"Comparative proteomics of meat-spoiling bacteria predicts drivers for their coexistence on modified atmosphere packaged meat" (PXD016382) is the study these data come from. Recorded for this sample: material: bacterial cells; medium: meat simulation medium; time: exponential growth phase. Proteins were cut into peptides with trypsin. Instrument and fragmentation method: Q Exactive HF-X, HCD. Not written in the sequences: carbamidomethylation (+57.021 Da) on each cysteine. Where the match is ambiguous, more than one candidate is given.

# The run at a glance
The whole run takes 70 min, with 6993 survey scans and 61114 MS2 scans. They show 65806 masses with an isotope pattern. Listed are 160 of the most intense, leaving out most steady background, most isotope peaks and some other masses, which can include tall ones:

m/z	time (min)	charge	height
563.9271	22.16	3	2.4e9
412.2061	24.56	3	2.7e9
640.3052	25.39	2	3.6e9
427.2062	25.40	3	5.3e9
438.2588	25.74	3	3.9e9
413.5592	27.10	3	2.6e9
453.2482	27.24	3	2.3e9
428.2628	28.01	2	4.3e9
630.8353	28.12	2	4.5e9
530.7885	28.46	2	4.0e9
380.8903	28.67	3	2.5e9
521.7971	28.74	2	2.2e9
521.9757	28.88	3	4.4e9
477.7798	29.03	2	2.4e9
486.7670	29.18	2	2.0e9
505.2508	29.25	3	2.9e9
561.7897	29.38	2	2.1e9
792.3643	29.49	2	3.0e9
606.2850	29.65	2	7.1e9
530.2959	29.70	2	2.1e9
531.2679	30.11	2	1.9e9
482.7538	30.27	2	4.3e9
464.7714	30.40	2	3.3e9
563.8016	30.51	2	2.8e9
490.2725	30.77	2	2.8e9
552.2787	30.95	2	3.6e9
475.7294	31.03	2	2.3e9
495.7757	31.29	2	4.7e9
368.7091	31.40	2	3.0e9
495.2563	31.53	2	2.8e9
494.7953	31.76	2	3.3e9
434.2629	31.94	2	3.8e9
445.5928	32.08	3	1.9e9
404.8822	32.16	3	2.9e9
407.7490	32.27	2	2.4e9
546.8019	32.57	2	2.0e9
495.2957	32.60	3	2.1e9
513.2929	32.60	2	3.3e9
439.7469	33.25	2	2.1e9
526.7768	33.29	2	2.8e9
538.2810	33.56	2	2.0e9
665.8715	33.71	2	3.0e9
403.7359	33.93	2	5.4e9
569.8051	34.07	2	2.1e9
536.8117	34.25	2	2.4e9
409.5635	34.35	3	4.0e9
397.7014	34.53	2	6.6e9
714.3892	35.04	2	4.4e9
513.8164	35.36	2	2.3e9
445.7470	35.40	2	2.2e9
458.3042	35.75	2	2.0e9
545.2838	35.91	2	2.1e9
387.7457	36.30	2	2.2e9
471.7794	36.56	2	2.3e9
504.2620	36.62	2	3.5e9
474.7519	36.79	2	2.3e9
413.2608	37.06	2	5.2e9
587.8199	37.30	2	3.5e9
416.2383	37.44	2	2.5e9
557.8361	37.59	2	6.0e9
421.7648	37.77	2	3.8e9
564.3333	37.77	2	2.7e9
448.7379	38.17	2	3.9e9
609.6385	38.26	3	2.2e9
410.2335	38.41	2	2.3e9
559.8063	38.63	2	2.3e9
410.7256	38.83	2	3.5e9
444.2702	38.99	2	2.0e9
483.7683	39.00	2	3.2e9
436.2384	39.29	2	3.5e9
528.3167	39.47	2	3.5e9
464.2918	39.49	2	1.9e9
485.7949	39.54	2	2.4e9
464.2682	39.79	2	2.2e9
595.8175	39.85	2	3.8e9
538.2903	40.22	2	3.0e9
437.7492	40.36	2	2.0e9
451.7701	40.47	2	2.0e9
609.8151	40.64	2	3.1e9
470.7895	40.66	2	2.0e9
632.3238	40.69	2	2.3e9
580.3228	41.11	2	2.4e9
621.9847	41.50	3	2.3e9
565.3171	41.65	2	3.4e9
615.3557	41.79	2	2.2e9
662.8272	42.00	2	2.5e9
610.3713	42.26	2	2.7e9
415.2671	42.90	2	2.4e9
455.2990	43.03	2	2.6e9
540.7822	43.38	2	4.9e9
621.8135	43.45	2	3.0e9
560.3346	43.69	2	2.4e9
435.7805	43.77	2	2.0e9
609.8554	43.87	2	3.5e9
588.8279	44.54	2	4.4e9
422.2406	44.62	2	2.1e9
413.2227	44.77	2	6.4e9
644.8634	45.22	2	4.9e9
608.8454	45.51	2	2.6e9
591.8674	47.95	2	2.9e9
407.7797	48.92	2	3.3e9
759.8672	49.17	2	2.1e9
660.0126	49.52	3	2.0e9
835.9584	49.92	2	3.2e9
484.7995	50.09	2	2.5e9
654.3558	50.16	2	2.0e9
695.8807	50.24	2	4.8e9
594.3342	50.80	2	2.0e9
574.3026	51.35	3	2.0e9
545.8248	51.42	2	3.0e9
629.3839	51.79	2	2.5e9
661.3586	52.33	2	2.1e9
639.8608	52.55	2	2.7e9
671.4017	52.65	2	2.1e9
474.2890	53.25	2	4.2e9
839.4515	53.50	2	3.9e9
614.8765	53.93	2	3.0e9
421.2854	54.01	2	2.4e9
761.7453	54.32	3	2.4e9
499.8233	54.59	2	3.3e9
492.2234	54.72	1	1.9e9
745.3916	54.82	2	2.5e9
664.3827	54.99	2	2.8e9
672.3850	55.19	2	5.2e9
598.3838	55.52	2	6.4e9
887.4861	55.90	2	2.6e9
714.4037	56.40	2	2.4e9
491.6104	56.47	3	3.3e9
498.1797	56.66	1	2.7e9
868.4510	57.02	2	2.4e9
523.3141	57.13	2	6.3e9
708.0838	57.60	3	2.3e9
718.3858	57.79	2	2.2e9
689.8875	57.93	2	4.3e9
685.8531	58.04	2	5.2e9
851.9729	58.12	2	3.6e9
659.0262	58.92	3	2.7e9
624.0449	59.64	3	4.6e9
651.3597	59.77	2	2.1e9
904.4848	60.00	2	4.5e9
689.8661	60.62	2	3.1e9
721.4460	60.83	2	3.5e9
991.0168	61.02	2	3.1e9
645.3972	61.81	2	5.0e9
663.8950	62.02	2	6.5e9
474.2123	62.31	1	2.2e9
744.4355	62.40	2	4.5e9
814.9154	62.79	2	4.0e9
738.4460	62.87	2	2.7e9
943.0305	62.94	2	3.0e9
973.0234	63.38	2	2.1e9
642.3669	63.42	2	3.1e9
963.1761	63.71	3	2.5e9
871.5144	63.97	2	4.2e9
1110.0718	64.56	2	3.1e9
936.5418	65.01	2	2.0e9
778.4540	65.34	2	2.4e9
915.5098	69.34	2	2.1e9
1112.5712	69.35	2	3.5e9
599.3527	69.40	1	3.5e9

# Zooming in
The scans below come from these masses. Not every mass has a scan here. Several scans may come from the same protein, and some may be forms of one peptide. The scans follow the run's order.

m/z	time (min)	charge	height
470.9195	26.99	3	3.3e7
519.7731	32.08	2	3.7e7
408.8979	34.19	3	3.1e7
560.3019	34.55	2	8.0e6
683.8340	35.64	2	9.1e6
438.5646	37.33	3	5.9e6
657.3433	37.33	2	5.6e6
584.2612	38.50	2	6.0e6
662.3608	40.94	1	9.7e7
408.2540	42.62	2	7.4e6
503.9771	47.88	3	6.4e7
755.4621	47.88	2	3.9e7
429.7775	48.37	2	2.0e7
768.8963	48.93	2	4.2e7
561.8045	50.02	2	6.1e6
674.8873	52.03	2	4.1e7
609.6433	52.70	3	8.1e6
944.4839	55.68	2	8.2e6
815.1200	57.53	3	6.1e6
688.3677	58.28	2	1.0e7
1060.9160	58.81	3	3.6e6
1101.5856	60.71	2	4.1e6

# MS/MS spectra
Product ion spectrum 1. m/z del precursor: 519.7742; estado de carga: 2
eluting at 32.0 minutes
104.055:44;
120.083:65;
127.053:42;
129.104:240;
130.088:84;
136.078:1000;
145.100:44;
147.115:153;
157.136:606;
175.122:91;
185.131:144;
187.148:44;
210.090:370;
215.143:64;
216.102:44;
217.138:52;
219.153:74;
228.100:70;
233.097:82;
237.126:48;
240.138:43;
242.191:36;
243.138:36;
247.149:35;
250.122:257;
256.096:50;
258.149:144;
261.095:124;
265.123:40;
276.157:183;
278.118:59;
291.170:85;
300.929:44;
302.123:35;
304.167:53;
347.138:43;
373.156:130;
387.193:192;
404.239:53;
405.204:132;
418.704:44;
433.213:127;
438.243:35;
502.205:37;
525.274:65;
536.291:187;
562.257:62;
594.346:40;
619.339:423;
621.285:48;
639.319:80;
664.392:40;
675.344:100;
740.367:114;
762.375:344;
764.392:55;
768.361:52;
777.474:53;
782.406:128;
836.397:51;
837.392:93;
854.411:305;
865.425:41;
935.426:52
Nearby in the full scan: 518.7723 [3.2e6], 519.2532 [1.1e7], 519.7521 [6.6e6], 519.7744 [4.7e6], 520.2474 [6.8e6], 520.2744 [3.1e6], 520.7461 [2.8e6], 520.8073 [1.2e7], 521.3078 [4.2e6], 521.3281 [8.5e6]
What each peak is:
147.115	y1
291.170	y3
438.243	y4
525.274	y5
639.319	y6
740.367	y7
854.411	y8
185.131	b2
129.104	y1-H2O
130.088	y1-NH3
836.397	y8-H2O
837.392	y8-NH3
418.704	y8-H2O²⁺
157.136	a2
120.083	imm(F)
Call: AINTNSFSGK (0.99)
Protein: Uncharacterized protein (CKN69_08970, A0A2R7ZWE7)
Probable second peptide in the scan: NYSLEEER (2+, m/z 520.25): y1 175.122, b2 278.118, y2 304.167, y3 433.213, y4 562.257, y5 675.344, y6 762.375

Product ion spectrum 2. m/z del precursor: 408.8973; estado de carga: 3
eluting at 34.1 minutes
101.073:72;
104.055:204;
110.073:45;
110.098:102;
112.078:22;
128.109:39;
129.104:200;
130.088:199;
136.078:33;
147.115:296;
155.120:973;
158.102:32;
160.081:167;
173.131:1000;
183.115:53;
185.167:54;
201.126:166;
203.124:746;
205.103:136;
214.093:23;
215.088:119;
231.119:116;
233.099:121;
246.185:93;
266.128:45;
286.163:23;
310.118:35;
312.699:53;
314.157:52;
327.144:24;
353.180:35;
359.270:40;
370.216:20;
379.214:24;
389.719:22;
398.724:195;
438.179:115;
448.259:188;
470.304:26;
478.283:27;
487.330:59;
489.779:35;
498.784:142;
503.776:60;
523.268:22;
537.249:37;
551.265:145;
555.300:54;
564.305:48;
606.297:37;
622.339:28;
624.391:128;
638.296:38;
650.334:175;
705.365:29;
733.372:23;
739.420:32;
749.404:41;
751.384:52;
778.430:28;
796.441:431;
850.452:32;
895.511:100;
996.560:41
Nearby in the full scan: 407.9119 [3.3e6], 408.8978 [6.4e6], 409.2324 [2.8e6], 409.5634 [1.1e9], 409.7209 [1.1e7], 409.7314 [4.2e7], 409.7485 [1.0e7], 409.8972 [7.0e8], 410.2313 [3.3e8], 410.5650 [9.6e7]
What each peak is: no ion series assigned
Call: no confident match

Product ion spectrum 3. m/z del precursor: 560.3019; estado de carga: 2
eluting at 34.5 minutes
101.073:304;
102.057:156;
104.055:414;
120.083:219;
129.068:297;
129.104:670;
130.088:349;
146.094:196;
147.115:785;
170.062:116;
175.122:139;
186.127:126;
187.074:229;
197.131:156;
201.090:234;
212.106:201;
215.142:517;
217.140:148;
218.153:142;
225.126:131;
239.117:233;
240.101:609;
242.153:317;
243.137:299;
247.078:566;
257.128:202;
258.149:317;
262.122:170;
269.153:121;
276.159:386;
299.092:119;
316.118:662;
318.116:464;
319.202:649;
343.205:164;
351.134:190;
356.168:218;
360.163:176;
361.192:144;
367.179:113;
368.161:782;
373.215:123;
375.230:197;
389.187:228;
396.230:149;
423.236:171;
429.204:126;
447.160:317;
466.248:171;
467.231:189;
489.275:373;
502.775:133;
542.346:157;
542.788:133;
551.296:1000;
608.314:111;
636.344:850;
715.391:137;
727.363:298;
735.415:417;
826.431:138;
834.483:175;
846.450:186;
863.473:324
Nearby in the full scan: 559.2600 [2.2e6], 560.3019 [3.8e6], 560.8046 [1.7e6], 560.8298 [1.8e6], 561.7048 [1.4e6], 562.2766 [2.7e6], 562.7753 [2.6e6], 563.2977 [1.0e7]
What each peak is:
147.115	y1
276.159	y2
375.230	y3
489.275	y4
636.344	y5
735.415	y6
863.473	y7
257.128	b2
129.104	y1-H2O
130.088	y1-NH3
258.149	y2-H2O
846.450	y7-NH3
423.236	y7-H2O²⁺
239.117	b2-H2O
240.101	b2-NH3
367.179	b3-H2O
368.161	b3-NH3
466.248	b4-H2O
467.231	b4-NH3
727.363	b6-H2O
826.431	b7-H2O
101.073	a1
551.296	prec-H2O²⁺
262.122	internal FN
361.192	internal VFN
102.057	imm(E)
120.083	imm(F)
Call: QQQVFNVEK (0.99)
Protein: a variant or close relative of Glycerophosphodiester phosphodiesterase (MX635_10750, A0AAW8RAT2)

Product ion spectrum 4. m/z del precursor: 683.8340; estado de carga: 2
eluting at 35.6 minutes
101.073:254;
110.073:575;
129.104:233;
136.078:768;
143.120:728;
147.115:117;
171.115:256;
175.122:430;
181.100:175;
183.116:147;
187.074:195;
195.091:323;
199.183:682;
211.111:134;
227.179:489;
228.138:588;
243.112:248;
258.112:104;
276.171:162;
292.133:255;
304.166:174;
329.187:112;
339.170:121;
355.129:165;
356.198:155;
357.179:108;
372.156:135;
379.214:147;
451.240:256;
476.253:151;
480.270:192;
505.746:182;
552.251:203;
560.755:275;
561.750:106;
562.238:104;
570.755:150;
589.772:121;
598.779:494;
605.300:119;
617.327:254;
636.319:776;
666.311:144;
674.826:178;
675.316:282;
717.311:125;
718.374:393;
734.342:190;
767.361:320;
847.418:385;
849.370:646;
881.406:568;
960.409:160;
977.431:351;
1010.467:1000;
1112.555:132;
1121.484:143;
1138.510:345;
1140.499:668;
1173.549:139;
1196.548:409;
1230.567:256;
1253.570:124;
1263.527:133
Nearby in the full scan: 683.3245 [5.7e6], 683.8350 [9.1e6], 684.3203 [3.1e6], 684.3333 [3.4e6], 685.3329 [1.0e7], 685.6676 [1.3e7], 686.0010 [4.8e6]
What each peak is:
175.122	y1
379.214	y3
617.327	y5
718.374	y6
847.418	y7
505.746	y8²⁺
1196.548	y10
598.779	y10²⁺
171.115	b2
228.138	b3
357.179	b4
561.750	y9-NH3²⁺
589.772	y10-H2O²⁺
339.170	b4-H2O
143.120	a2
329.187	a4
674.826	prec-H2O²⁺
675.316	prec-NH3²⁺
187.074	internal GE
110.073	imm(H)
136.078	imm(Y)
Call: GIGEYETHTGFR (0.99)
Protein: Uncharacterized protein (CKN69_08970, A0A2R7ZWE7)

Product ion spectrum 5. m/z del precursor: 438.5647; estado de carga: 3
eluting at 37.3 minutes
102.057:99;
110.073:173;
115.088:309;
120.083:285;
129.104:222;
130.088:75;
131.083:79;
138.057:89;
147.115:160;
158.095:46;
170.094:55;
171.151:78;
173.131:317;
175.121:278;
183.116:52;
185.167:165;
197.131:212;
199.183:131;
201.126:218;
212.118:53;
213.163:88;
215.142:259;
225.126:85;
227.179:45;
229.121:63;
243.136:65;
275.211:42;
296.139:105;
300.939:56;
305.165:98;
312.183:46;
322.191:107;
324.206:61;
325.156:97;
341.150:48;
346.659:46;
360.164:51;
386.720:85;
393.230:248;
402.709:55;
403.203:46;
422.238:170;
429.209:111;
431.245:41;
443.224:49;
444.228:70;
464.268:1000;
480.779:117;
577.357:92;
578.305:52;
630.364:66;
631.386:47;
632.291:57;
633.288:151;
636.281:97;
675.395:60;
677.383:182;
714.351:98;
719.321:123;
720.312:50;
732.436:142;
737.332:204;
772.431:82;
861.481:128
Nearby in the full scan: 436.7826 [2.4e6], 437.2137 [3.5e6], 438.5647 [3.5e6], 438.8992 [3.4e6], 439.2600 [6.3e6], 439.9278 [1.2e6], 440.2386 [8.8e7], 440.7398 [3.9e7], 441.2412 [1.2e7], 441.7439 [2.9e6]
What each peak is:
175.121	y1
322.191	y2
393.230	y3
464.268	y4
577.357	y5
578.305	y10²⁺
296.139	b3
636.281	b6
737.332	b7
158.095	y1-NH3
305.165	y2-NH3
719.321	b7-H2O
720.312	b7-NH3
360.164	b7-H2O²⁺
131.083	a2
341.150	internal PEN
102.057	imm(E)
110.073	imm(H)
120.083	imm(F)
Call: GTHPENTLAAFR (0.99)
Protein: Glycerophosphodiester phosphodiesterase (MX635_10750, A0AAW8RAT2)

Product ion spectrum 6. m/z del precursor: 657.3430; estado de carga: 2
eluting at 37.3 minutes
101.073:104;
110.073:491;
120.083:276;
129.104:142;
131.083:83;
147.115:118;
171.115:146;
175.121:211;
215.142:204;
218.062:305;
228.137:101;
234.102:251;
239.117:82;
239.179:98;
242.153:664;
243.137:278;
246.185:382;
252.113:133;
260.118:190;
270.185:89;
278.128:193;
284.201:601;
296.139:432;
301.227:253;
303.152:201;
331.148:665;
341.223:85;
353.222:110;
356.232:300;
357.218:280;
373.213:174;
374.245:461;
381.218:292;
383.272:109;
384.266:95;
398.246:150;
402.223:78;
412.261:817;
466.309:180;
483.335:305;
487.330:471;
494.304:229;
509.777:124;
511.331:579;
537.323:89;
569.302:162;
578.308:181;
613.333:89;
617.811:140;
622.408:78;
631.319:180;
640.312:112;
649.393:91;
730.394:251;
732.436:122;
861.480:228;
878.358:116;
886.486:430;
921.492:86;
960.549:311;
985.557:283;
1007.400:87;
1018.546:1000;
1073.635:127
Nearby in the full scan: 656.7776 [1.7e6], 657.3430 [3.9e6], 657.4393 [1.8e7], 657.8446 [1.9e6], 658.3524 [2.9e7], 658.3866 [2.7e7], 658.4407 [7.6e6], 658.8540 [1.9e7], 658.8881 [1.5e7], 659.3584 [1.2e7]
The same neutral mass as scan 5, at another charge and at about the same time. Shared peaks include that scan's b3, y1 and y10²⁺.
What each peak is:
175.121	y1
921.492	y8
1018.546	y9
509.777	y9²⁺
578.308	y10²⁺
296.139	b3
569.302	y10-H2O²⁺
278.128	b3-H2O
131.083	a2
357.218	internal TLAA
110.073	imm(H)
120.083	imm(F)
Call: GTHPENTLAAFR (0.90)
Protein: Glycerophosphodiester phosphodiesterase (MX635_10750, A0AAW8RAT2)

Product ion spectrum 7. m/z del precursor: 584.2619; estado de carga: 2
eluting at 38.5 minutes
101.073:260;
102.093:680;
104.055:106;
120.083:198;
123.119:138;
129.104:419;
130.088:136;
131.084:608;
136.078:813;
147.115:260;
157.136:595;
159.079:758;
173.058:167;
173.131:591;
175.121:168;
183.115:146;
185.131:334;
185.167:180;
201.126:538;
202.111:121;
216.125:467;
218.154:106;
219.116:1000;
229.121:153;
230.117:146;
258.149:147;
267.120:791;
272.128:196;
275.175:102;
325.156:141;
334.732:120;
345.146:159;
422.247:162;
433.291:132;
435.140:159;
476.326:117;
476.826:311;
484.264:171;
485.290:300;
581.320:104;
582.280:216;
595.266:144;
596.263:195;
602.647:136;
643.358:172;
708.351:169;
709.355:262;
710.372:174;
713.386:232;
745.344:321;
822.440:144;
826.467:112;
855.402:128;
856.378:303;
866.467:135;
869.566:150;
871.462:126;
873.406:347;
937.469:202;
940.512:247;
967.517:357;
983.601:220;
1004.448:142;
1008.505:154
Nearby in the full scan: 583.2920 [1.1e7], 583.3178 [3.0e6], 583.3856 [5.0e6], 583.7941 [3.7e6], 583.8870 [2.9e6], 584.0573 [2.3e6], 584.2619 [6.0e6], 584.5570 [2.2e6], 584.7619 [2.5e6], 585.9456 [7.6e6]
What each peak is:
147.115	y1
275.175	y2
422.247	y3
582.280	y4
745.344	y5
873.406	y6
1004.448	y7
129.104	y1-H2O
130.088	y1-NH3
258.149	y2-NH3
856.378	y6-NH3
267.120	a2
101.073	imm(Q)
104.055	imm(M)
120.083	imm(F)
136.078	imm(Y)
Call: YMQYCFQK (0.99)
Protein: Glycerophosphodiester phosphodiesterase (MX635_10750, A0AAW8RAT2)

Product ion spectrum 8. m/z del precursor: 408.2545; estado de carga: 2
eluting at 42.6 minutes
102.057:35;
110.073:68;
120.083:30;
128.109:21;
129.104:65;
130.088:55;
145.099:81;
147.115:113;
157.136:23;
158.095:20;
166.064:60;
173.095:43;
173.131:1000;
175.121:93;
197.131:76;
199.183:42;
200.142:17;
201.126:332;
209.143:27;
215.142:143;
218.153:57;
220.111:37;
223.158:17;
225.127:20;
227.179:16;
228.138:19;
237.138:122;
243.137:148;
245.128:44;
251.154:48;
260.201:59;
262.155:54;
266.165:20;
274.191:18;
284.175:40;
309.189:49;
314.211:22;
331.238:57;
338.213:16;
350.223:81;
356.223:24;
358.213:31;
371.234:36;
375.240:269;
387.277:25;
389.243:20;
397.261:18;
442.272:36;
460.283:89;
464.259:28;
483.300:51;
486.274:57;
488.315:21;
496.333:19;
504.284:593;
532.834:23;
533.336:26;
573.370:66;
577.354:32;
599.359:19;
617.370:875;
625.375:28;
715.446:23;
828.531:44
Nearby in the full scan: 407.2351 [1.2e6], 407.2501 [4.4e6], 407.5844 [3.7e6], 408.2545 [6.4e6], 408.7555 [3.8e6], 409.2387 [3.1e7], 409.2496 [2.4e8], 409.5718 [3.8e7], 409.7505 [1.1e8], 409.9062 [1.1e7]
What each peak is:
147.115	y1
218.153	y2
331.238	y3
460.283	y4
573.370	y5
243.137	b2
356.223	b3
129.104	y1-H2O
130.088	y1-NH3
200.142	y2-H2O
201.126	y2-NH3
314.211	y3-NH3
442.272	y4-H2O
225.127	b2-H2O
338.213	b3-H2O
102.057	a1
215.142	a2
Call: ELLELAK (0.90)

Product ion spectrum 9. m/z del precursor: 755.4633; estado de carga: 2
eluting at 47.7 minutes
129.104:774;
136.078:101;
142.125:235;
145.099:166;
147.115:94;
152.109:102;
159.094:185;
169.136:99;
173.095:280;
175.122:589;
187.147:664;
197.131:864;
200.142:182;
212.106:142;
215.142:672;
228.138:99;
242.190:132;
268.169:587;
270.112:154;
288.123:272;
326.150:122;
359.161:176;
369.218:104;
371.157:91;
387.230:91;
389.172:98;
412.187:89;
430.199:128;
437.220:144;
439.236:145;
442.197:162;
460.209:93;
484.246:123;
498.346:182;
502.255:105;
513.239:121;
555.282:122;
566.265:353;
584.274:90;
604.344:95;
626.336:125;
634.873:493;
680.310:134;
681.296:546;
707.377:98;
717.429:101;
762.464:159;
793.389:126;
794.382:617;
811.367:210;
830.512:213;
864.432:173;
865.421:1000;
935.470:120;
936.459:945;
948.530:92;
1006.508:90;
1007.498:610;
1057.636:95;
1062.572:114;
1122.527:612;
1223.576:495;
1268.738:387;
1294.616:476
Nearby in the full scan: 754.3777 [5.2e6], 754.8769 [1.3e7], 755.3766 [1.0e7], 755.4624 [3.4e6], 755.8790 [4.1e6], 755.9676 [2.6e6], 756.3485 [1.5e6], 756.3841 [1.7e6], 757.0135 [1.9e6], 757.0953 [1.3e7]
What each peak is:
147.115	y1
604.344	y5
717.429	y6
830.512	y7
1057.636	y9
1268.738	y11
634.873	y11²⁺
242.190	b2
129.104	y1-H2O
Call: KIPNNILLLNTEK (0.90)
Protein: Uncharacterized protein (CKN69_08970, A0A2R7ZWE7)
Probable second peptide in the scan: LTATDAAAINEFDR (2+, m/z 754.38): y1 175.122, b2 215.142, b4 387.230, y3 437.220, b5 502.255, y4 566.265, y5 680.310, y7 864.432, y8 935.470, y9 1006.508

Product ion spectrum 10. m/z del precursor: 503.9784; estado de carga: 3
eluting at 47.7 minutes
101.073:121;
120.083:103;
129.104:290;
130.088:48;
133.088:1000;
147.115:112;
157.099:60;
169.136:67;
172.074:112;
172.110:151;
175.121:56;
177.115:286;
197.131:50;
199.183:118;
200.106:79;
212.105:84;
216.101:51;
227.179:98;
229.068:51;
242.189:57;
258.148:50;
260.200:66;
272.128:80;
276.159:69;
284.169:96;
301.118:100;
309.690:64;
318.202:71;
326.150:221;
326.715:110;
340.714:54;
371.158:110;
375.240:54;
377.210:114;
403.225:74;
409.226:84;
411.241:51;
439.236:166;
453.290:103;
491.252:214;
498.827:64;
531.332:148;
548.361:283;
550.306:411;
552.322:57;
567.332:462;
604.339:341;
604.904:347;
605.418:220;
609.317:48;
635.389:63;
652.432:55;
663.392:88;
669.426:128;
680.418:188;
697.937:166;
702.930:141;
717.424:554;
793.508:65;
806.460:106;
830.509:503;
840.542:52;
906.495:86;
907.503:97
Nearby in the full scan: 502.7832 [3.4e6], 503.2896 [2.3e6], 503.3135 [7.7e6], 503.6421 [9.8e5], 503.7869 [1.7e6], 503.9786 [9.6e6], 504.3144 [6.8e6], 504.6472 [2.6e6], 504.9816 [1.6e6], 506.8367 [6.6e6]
Same neutral mass as scan 9, in a different charge state and at about the same time. The peaks in common include that scan's b2, y1, y5, y6 and y7.
What each peak is:
147.115	y1
276.159	y2
377.210	y3
491.252	y4
604.339	y5
717.424	y6
830.509	y7
242.189	b2
453.290	b4
567.332	b5
284.169	b5²⁺
680.418	b6
340.714	b6²⁺
793.508	b7
129.104	y1-H2O
130.088	y1-NH3
258.148	y2-H2O
550.306	b5-NH3
663.392	b6-NH3
326.150	internal PNN
439.236	internal IPNN
552.322	internal PNNIL
Call: KIPNNILLLNTEK (0.99)
Protein: Uncharacterized protein (CKN69_08970, A0A2R7ZWE7)

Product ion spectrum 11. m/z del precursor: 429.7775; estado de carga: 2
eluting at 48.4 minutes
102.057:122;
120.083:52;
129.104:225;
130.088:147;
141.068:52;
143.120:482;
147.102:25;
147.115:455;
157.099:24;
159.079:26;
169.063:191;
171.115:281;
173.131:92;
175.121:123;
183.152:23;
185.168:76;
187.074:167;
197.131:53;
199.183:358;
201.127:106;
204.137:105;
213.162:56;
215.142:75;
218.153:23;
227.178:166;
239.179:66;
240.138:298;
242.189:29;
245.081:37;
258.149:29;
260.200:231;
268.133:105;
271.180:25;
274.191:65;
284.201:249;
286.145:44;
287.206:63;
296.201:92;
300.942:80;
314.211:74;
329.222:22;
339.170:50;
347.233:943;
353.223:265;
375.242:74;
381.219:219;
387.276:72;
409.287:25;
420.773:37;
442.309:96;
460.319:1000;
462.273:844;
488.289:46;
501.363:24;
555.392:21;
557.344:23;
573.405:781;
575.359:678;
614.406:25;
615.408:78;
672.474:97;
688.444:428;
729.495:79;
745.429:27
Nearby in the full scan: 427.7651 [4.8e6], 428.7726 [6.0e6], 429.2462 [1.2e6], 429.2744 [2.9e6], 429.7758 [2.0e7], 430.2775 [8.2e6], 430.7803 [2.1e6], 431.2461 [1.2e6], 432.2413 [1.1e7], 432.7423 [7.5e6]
What each peak is:
147.115	y1
260.200	y2
347.233	y3
460.319	y4
573.405	y5
287.206	y5²⁺
672.474	y6
729.495	y7
187.074	b2
286.145	b3
129.104	y1-H2O
130.088	y1-NH3
242.189	y2-H2O
329.222	y3-H2O
442.309	y4-H2O
555.392	y5-H2O
169.063	b2-H2O
268.133	b3-H2O
381.219	b4-H2O
102.057	a1
159.079	a2
258.149	a3
420.773	prec-H2O²⁺
157.099	internal GV
173.131	internal LS-CO
185.168	internal VL-CO
199.183	internal LL-CO
201.127	internal LS
213.162	internal VL
227.178	internal LL
296.201	internal LLS-H2O
314.211	internal LLS
Call: EGVLLSLK (0.90)
Protein: Uncharacterized protein (CKN69_08970, A0A2R7ZWE7)

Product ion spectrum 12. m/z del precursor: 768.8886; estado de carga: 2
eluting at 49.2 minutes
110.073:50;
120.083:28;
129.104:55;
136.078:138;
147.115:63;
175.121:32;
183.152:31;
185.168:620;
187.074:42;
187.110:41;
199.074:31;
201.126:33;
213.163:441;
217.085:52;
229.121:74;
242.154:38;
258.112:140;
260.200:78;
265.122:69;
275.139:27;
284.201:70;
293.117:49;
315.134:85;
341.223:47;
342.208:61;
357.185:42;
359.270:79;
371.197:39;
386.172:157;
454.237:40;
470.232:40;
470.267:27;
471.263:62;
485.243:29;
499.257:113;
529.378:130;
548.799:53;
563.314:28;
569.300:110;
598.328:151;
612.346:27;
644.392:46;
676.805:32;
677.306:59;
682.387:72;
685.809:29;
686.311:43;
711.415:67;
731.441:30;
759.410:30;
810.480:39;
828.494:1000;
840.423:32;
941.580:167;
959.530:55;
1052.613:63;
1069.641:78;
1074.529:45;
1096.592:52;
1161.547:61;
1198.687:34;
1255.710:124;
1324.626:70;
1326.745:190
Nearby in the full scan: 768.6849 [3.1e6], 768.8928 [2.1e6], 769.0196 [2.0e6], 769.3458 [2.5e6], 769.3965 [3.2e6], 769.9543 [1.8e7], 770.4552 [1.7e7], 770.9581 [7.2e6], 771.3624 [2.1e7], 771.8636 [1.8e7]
What each peak is:
147.115	y1
563.314	y5
840.423	y7
1074.529	y9
1324.626	y11
213.163	b2
129.104	y1-H2O
485.243	y8-H2O²⁺
185.168	a2
120.083	imm(F)
136.078	imm(Y)
Call: LVYSSFNYSSLEK (0.70)
Protein: a variant or close relative of Glycerophosphodiester phosphodiesterase (MX635_10750, A0AAW8RAT2), if the peptide is right

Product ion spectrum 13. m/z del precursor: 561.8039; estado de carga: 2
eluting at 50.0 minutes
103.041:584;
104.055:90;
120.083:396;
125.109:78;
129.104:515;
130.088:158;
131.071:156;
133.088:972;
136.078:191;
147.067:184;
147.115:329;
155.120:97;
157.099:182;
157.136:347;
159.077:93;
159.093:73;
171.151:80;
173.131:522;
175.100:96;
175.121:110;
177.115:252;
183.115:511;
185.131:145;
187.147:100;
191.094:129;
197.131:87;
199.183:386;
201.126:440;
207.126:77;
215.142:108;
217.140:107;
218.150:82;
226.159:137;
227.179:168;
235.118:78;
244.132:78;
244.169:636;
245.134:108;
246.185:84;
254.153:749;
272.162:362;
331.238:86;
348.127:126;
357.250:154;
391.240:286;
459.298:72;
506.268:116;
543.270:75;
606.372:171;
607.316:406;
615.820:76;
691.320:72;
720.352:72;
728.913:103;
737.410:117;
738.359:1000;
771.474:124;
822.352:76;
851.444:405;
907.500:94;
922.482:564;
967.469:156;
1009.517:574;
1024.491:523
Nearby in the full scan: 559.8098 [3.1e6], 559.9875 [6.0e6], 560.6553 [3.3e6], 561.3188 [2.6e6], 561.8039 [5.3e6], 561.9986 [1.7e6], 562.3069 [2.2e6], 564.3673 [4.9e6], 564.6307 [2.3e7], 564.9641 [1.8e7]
What each peak is:
147.115	y1
244.169	y2
391.240	y3
506.268	y4
607.316	y5
738.359	y6
851.444	y7
922.482	y8
1009.517	y9
201.126	b2
272.162	b3
129.104	y1-H2O
130.088	y1-NH3
226.159	y2-H2O
720.352	y6-H2O
183.115	b2-H2O
254.153	b3-H2O
173.131	a2
157.136	internal AI-CO
159.077	internal SA
185.131	internal AI
217.140	internal IM-CO
245.134	internal IM
348.127	internal MTD
104.055	imm(M)
120.083	imm(F)
Call: LSAIMTDFPK (0.70); alternatively ISAIMTDFPK (0.25)
I/L variants: identical fragment masses.
Protein: Glycerophosphodiester phosphodiesterase (MX635_10750, A0AAW8RAT2)

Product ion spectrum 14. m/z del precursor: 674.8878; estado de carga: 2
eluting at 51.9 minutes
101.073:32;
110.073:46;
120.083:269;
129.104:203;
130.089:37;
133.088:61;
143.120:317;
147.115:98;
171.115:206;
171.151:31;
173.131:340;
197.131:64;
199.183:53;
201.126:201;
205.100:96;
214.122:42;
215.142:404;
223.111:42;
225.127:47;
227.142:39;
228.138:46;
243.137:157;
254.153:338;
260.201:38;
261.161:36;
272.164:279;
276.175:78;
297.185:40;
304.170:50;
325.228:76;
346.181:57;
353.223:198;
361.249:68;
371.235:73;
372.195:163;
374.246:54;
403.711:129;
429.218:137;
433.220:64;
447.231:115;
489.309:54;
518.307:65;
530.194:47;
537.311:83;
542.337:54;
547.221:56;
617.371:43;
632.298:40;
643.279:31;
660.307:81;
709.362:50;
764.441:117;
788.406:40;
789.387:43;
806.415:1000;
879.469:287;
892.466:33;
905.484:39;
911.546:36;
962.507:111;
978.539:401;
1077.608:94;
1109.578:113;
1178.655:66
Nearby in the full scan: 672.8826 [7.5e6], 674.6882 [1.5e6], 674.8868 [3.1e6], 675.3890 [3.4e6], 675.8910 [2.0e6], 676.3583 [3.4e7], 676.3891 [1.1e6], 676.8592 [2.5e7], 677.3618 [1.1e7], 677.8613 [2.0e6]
What each peak is:
147.115	y1
260.201	y2
361.249	y3
489.309	y4
617.371	y5
764.441	y6
879.469	y7
978.539	y8
1077.608	y9
1178.655	y10
171.115	b2
272.164	b3
371.235	b4
129.104	y1-H2O
130.089	y1-NH3
254.153	b3-H2O
353.223	b4-H2O
143.120	a2
101.073	imm(Q)
120.083	imm(F)
Call: GITVVDFQQTLK (0.99)
Protein: Uncharacterized protein (CKN69_08970, A0A2R7ZWE7)

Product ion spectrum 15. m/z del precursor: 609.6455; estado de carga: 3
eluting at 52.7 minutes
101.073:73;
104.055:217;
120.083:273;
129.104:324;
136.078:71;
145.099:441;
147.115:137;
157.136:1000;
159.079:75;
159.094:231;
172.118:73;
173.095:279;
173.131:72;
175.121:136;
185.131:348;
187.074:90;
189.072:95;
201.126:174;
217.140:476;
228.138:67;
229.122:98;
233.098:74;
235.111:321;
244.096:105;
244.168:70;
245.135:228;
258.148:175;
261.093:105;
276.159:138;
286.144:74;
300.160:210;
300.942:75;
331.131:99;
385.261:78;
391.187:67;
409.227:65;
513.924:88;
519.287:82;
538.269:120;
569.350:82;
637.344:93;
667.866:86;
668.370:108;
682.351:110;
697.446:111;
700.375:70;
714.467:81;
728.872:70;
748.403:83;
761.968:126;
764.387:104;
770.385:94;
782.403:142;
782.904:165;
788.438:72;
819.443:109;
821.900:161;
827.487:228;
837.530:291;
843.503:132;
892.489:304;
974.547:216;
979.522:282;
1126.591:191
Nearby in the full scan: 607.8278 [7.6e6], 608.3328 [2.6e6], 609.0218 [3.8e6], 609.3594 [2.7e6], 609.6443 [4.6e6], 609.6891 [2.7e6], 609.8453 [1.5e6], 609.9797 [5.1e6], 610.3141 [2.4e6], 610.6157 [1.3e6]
What each peak is:
147.115	y1
276.159	y2
391.187	y3
519.287	y4
682.351	y5
892.489	y7
979.522	y8
1126.591	y9
728.872	y12²⁺
764.387	y13²⁺
821.900	y14²⁺
185.131	b2
300.160	b3
129.104	y1-H2O
258.148	y2-H2O
157.136	a2
244.096	internal DAG
331.131	internal DAGS
120.083	imm(F)
136.078	imm(Y)
159.094	imm(W)
Call: ALDAGSWFSPIYKDEK (0.99)
Protein: Glycerophosphodiester phosphodiesterase (MX635_10750, A0AAW8RAT2)

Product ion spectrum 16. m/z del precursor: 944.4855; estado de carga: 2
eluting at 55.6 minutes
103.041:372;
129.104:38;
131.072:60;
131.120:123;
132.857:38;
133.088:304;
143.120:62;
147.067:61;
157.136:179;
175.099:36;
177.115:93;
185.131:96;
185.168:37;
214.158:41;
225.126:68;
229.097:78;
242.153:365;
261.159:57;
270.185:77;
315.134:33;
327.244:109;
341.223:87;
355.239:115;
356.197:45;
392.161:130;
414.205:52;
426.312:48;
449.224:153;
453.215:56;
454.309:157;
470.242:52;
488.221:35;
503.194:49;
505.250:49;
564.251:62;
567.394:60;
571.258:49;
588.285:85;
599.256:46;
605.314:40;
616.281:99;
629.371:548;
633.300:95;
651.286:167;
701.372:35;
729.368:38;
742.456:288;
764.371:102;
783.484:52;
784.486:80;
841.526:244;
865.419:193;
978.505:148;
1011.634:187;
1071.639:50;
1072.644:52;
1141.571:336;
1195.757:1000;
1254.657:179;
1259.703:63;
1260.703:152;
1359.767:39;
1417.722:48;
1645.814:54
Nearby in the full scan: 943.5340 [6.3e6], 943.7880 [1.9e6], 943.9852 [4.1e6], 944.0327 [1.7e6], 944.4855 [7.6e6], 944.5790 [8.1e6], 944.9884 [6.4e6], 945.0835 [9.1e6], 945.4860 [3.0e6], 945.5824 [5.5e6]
What each peak is:
261.159	y2
449.224	y4
564.251	y5
651.286	y6
764.371	y7
865.419	y8
978.505	y9
1141.571	y10
1254.657	y11
1417.722	y12
1645.814	y14
242.153	b2
356.197	b3
470.242	b4
129.104	y1-H2O
225.126	b2-NH3
453.215	b4-NH3
616.281	b5-NH3
729.368	b6-NH3
214.158	a2
392.161	internal NNY
505.250	internal NNYI
Call: LQNNYIYLTLSDGMNK selected as M+1 (0.99)
Protein: Uncharacterized protein (CKN69_08970, A0A2R7ZWE7)

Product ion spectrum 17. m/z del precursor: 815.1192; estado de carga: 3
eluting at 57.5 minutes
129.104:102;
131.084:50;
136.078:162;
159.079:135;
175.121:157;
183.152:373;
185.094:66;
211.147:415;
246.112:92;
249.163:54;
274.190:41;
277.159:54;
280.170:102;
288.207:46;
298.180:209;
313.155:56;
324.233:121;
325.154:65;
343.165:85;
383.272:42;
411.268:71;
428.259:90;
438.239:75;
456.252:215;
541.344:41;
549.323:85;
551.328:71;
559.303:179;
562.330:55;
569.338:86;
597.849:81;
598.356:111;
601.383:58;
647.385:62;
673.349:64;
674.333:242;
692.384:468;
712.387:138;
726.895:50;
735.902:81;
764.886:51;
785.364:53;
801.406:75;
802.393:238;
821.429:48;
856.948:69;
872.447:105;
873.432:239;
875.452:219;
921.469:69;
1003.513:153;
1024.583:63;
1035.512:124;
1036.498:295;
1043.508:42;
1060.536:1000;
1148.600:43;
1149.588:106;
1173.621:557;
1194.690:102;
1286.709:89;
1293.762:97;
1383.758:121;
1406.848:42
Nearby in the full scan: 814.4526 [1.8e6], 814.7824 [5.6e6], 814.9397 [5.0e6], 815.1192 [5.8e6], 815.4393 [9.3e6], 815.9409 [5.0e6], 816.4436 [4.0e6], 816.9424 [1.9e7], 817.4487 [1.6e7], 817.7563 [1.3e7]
What each peak is:
175.121	y1
274.190	y2
559.303	y5
674.333	y6
802.393	y7
873.432	y8
1036.498	y9
1149.588	y10
1024.583	b9
562.330	b10²⁺
1194.690	b11
597.849	b11²⁺
1293.762	b12
647.385	b12²⁺
1406.848	b13
785.364	y7-NH3
280.170	internal PLS-H2O
298.180	internal PLS
383.272	internal VAVL
136.078	imm(Y)
Call: IKELNPLSEVAVLYAQN(+0.98)GNNVR selected as M+1 (0.90)
Protein: Glycerophosphodiester phosphodiesterase (MX635_10750, A0AAW8RAT2)

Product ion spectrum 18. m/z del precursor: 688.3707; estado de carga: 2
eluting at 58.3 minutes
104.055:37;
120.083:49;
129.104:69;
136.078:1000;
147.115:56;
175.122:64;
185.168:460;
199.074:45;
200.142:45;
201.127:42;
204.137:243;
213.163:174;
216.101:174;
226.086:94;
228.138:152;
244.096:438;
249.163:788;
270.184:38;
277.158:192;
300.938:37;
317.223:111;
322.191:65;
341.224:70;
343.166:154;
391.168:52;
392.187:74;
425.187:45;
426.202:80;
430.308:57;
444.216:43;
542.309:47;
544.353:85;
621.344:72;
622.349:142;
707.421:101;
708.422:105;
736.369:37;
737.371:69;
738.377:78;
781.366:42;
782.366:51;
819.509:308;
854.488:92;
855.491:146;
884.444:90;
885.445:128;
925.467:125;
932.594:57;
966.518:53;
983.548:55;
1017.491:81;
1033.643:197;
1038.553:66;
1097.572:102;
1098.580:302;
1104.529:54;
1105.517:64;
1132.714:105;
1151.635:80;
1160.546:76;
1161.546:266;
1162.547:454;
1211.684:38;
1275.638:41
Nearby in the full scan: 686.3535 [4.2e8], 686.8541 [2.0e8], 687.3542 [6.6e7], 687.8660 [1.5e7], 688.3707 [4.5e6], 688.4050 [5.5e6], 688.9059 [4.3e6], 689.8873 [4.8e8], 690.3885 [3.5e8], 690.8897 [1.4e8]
What each peak is:
147.115	y1
204.137	y2
317.223	y3
430.308	y4
544.353	y5
707.421	y6
854.488	y7
1097.572	y9
277.158	b2
392.187	b3
129.104	y1-H2O
249.163	a2
341.224	internal NLL
391.168	internal DQF
425.187	internal FYN
120.083	imm(F)
136.078	imm(Y)
708.422	y6+i
855.491	y7+i
1098.580	y9+i
Call: YLDQFYNLLGK selected as M+2 (0.95)
Protein: Uncharacterized protein (CKN69_08970, A0A2R7ZWE7)

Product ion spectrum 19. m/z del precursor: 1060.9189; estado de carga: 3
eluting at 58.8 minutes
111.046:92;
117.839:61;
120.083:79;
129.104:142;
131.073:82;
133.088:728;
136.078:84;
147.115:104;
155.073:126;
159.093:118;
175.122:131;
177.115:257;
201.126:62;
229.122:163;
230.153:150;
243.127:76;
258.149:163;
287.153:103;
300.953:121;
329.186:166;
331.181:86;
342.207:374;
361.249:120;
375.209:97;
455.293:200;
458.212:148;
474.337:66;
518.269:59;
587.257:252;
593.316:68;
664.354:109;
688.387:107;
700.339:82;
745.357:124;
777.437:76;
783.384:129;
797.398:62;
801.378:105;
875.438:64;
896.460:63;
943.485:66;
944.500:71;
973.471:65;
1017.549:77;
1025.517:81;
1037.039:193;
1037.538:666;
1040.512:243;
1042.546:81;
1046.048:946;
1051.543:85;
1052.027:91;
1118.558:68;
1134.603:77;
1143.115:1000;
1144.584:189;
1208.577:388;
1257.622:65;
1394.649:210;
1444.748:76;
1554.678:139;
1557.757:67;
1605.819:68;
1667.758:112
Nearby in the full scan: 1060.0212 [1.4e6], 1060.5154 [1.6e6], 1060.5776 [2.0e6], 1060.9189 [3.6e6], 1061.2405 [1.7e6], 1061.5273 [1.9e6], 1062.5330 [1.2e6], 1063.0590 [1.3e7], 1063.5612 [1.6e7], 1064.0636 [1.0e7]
What each peak is: no ion series assigned
Call: no confident match

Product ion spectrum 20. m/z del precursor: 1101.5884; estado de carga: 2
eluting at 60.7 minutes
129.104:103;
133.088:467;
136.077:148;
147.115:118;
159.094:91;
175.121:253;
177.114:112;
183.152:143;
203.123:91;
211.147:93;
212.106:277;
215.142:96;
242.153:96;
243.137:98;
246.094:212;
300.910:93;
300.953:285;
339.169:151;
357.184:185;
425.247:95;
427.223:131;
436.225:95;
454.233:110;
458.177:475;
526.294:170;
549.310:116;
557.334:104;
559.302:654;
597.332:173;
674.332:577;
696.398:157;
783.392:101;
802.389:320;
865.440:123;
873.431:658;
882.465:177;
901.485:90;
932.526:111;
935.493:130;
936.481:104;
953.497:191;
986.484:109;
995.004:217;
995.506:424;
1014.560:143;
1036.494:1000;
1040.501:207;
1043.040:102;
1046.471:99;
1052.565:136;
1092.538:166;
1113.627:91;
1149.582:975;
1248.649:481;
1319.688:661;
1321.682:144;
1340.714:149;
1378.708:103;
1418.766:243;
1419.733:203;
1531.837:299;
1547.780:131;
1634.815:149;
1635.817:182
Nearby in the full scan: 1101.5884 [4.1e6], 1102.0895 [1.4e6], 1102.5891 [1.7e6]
What each peak is:
175.121	y1
559.302	y5
674.332	y6
802.389	y7
873.431	y8
1036.494	y9
1149.582	y10
1248.649	y11
1319.688	y12
1418.766	y13
1547.780	y14
1634.815	y15
243.137	b2
357.184	b3
454.233	b4
783.392	b7
882.465	b8
953.497	b9
1052.565	b10
339.169	b3-H2O
436.225	b4-H2O
549.310	b5-H2O
865.440	b8-NH3
935.493	b9-H2O
936.481	b9-NH3
215.142	a2
183.152	internal PL-CO
211.147	internal PL
212.106	internal NP
427.223	internal PLSE
526.294	internal PLSEV
597.332	internal PLSEVA
136.077	imm(Y)
1635.817	y15+i
Call: ELNPLSEVAVLYAQN(+0.98)GNNVR selected as M+1 (0.90)
Protein: Glycerophosphodiester phosphodiesterase (MX635_10750, A0AAW8RAT2)

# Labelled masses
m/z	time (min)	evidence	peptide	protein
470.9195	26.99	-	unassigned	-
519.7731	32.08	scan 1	AINTNSFSGK	Uncharacterized protein (A0A2R7ZWE7)
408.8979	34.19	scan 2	unassigned	-
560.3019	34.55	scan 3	QQQVFNVEK	a variant or close relative of Glycerophosphodiester phosphodiesterase (A0AAW8RAT2)
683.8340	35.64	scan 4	GIGEYETHTGFR	Uncharacterized protein (A0A2R7ZWE7)
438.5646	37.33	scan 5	GTHPENTLAAFR	Glycerophosphodiester phosphodiesterase (A0AAW8RAT2)
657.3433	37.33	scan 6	GTHPENTLAAFR	Glycerophosphodiester phosphodiesterase (A0AAW8RAT2)
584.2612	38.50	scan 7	YMQYCFQK	Glycerophosphodiester phosphodiesterase (A0AAW8RAT2)
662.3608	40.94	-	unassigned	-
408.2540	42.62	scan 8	ELLELAK	-
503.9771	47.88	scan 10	KIPNNILLLNTEK	Uncharacterized protein (A0A2R7ZWE7)
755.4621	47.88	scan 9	KIPNNILLLNTEK	Uncharacterized protein (A0A2R7ZWE7)
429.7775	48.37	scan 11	EGVLLSLK	Uncharacterized protein (A0A2R7ZWE7)
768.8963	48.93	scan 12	LVYSSFNYSSLEK (uncertain)	a variant or close relative of Glycerophosphodiester phosphodiesterase (A0AAW8RAT2), if the peptide is right
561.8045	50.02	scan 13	LSAIMTDFPK (I or L uncertain)	Glycerophosphodiester phosphodiesterase (A0AAW8RAT2)
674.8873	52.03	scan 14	GITVVDFQQTLK	Uncharacterized protein (A0A2R7ZWE7)
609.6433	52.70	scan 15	ALDAGSWFSPIYKDEK	Glycerophosphodiester phosphodiesterase (A0AAW8RAT2)
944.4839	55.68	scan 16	LQNNYIYLTLSDGMNK selected as M+1	Uncharacterized protein (A0A2R7ZWE7)
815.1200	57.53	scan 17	IKELNPLSEVAVLYAQN(+0.98)GNNVR selected as M+1	Glycerophosphodiester phosphodiesterase (A0AAW8RAT2)
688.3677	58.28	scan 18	YLDQFYNLLGK selected as M+2	Uncharacterized protein (A0A2R7ZWE7)
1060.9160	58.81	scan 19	unassigned	-
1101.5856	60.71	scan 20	ELNPLSEVAVLYAQN(+0.98)GNNVR selected as M+1	Glycerophosphodiester phosphodiesterase (A0AAW8RAT2)

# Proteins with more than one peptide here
- Scans 1, 4, 9, 10, 11, 14, 16 and 18: 7 peptides of Uncharacterized protein (CKN69_08970, A0A2R7ZWE7). These scans cover residues 21-57, 119-134, 139-149, 189-196 and 218-227 of its 254 residues.
- Scans 3, 5, 6, 7, 13, 15, 17 and 20: 7 peptides of Glycerophosphodiester phosphodiesterase (MX635_10750, A0AAW8RAT2) or of its close relatives. Scan 12 may belong here too.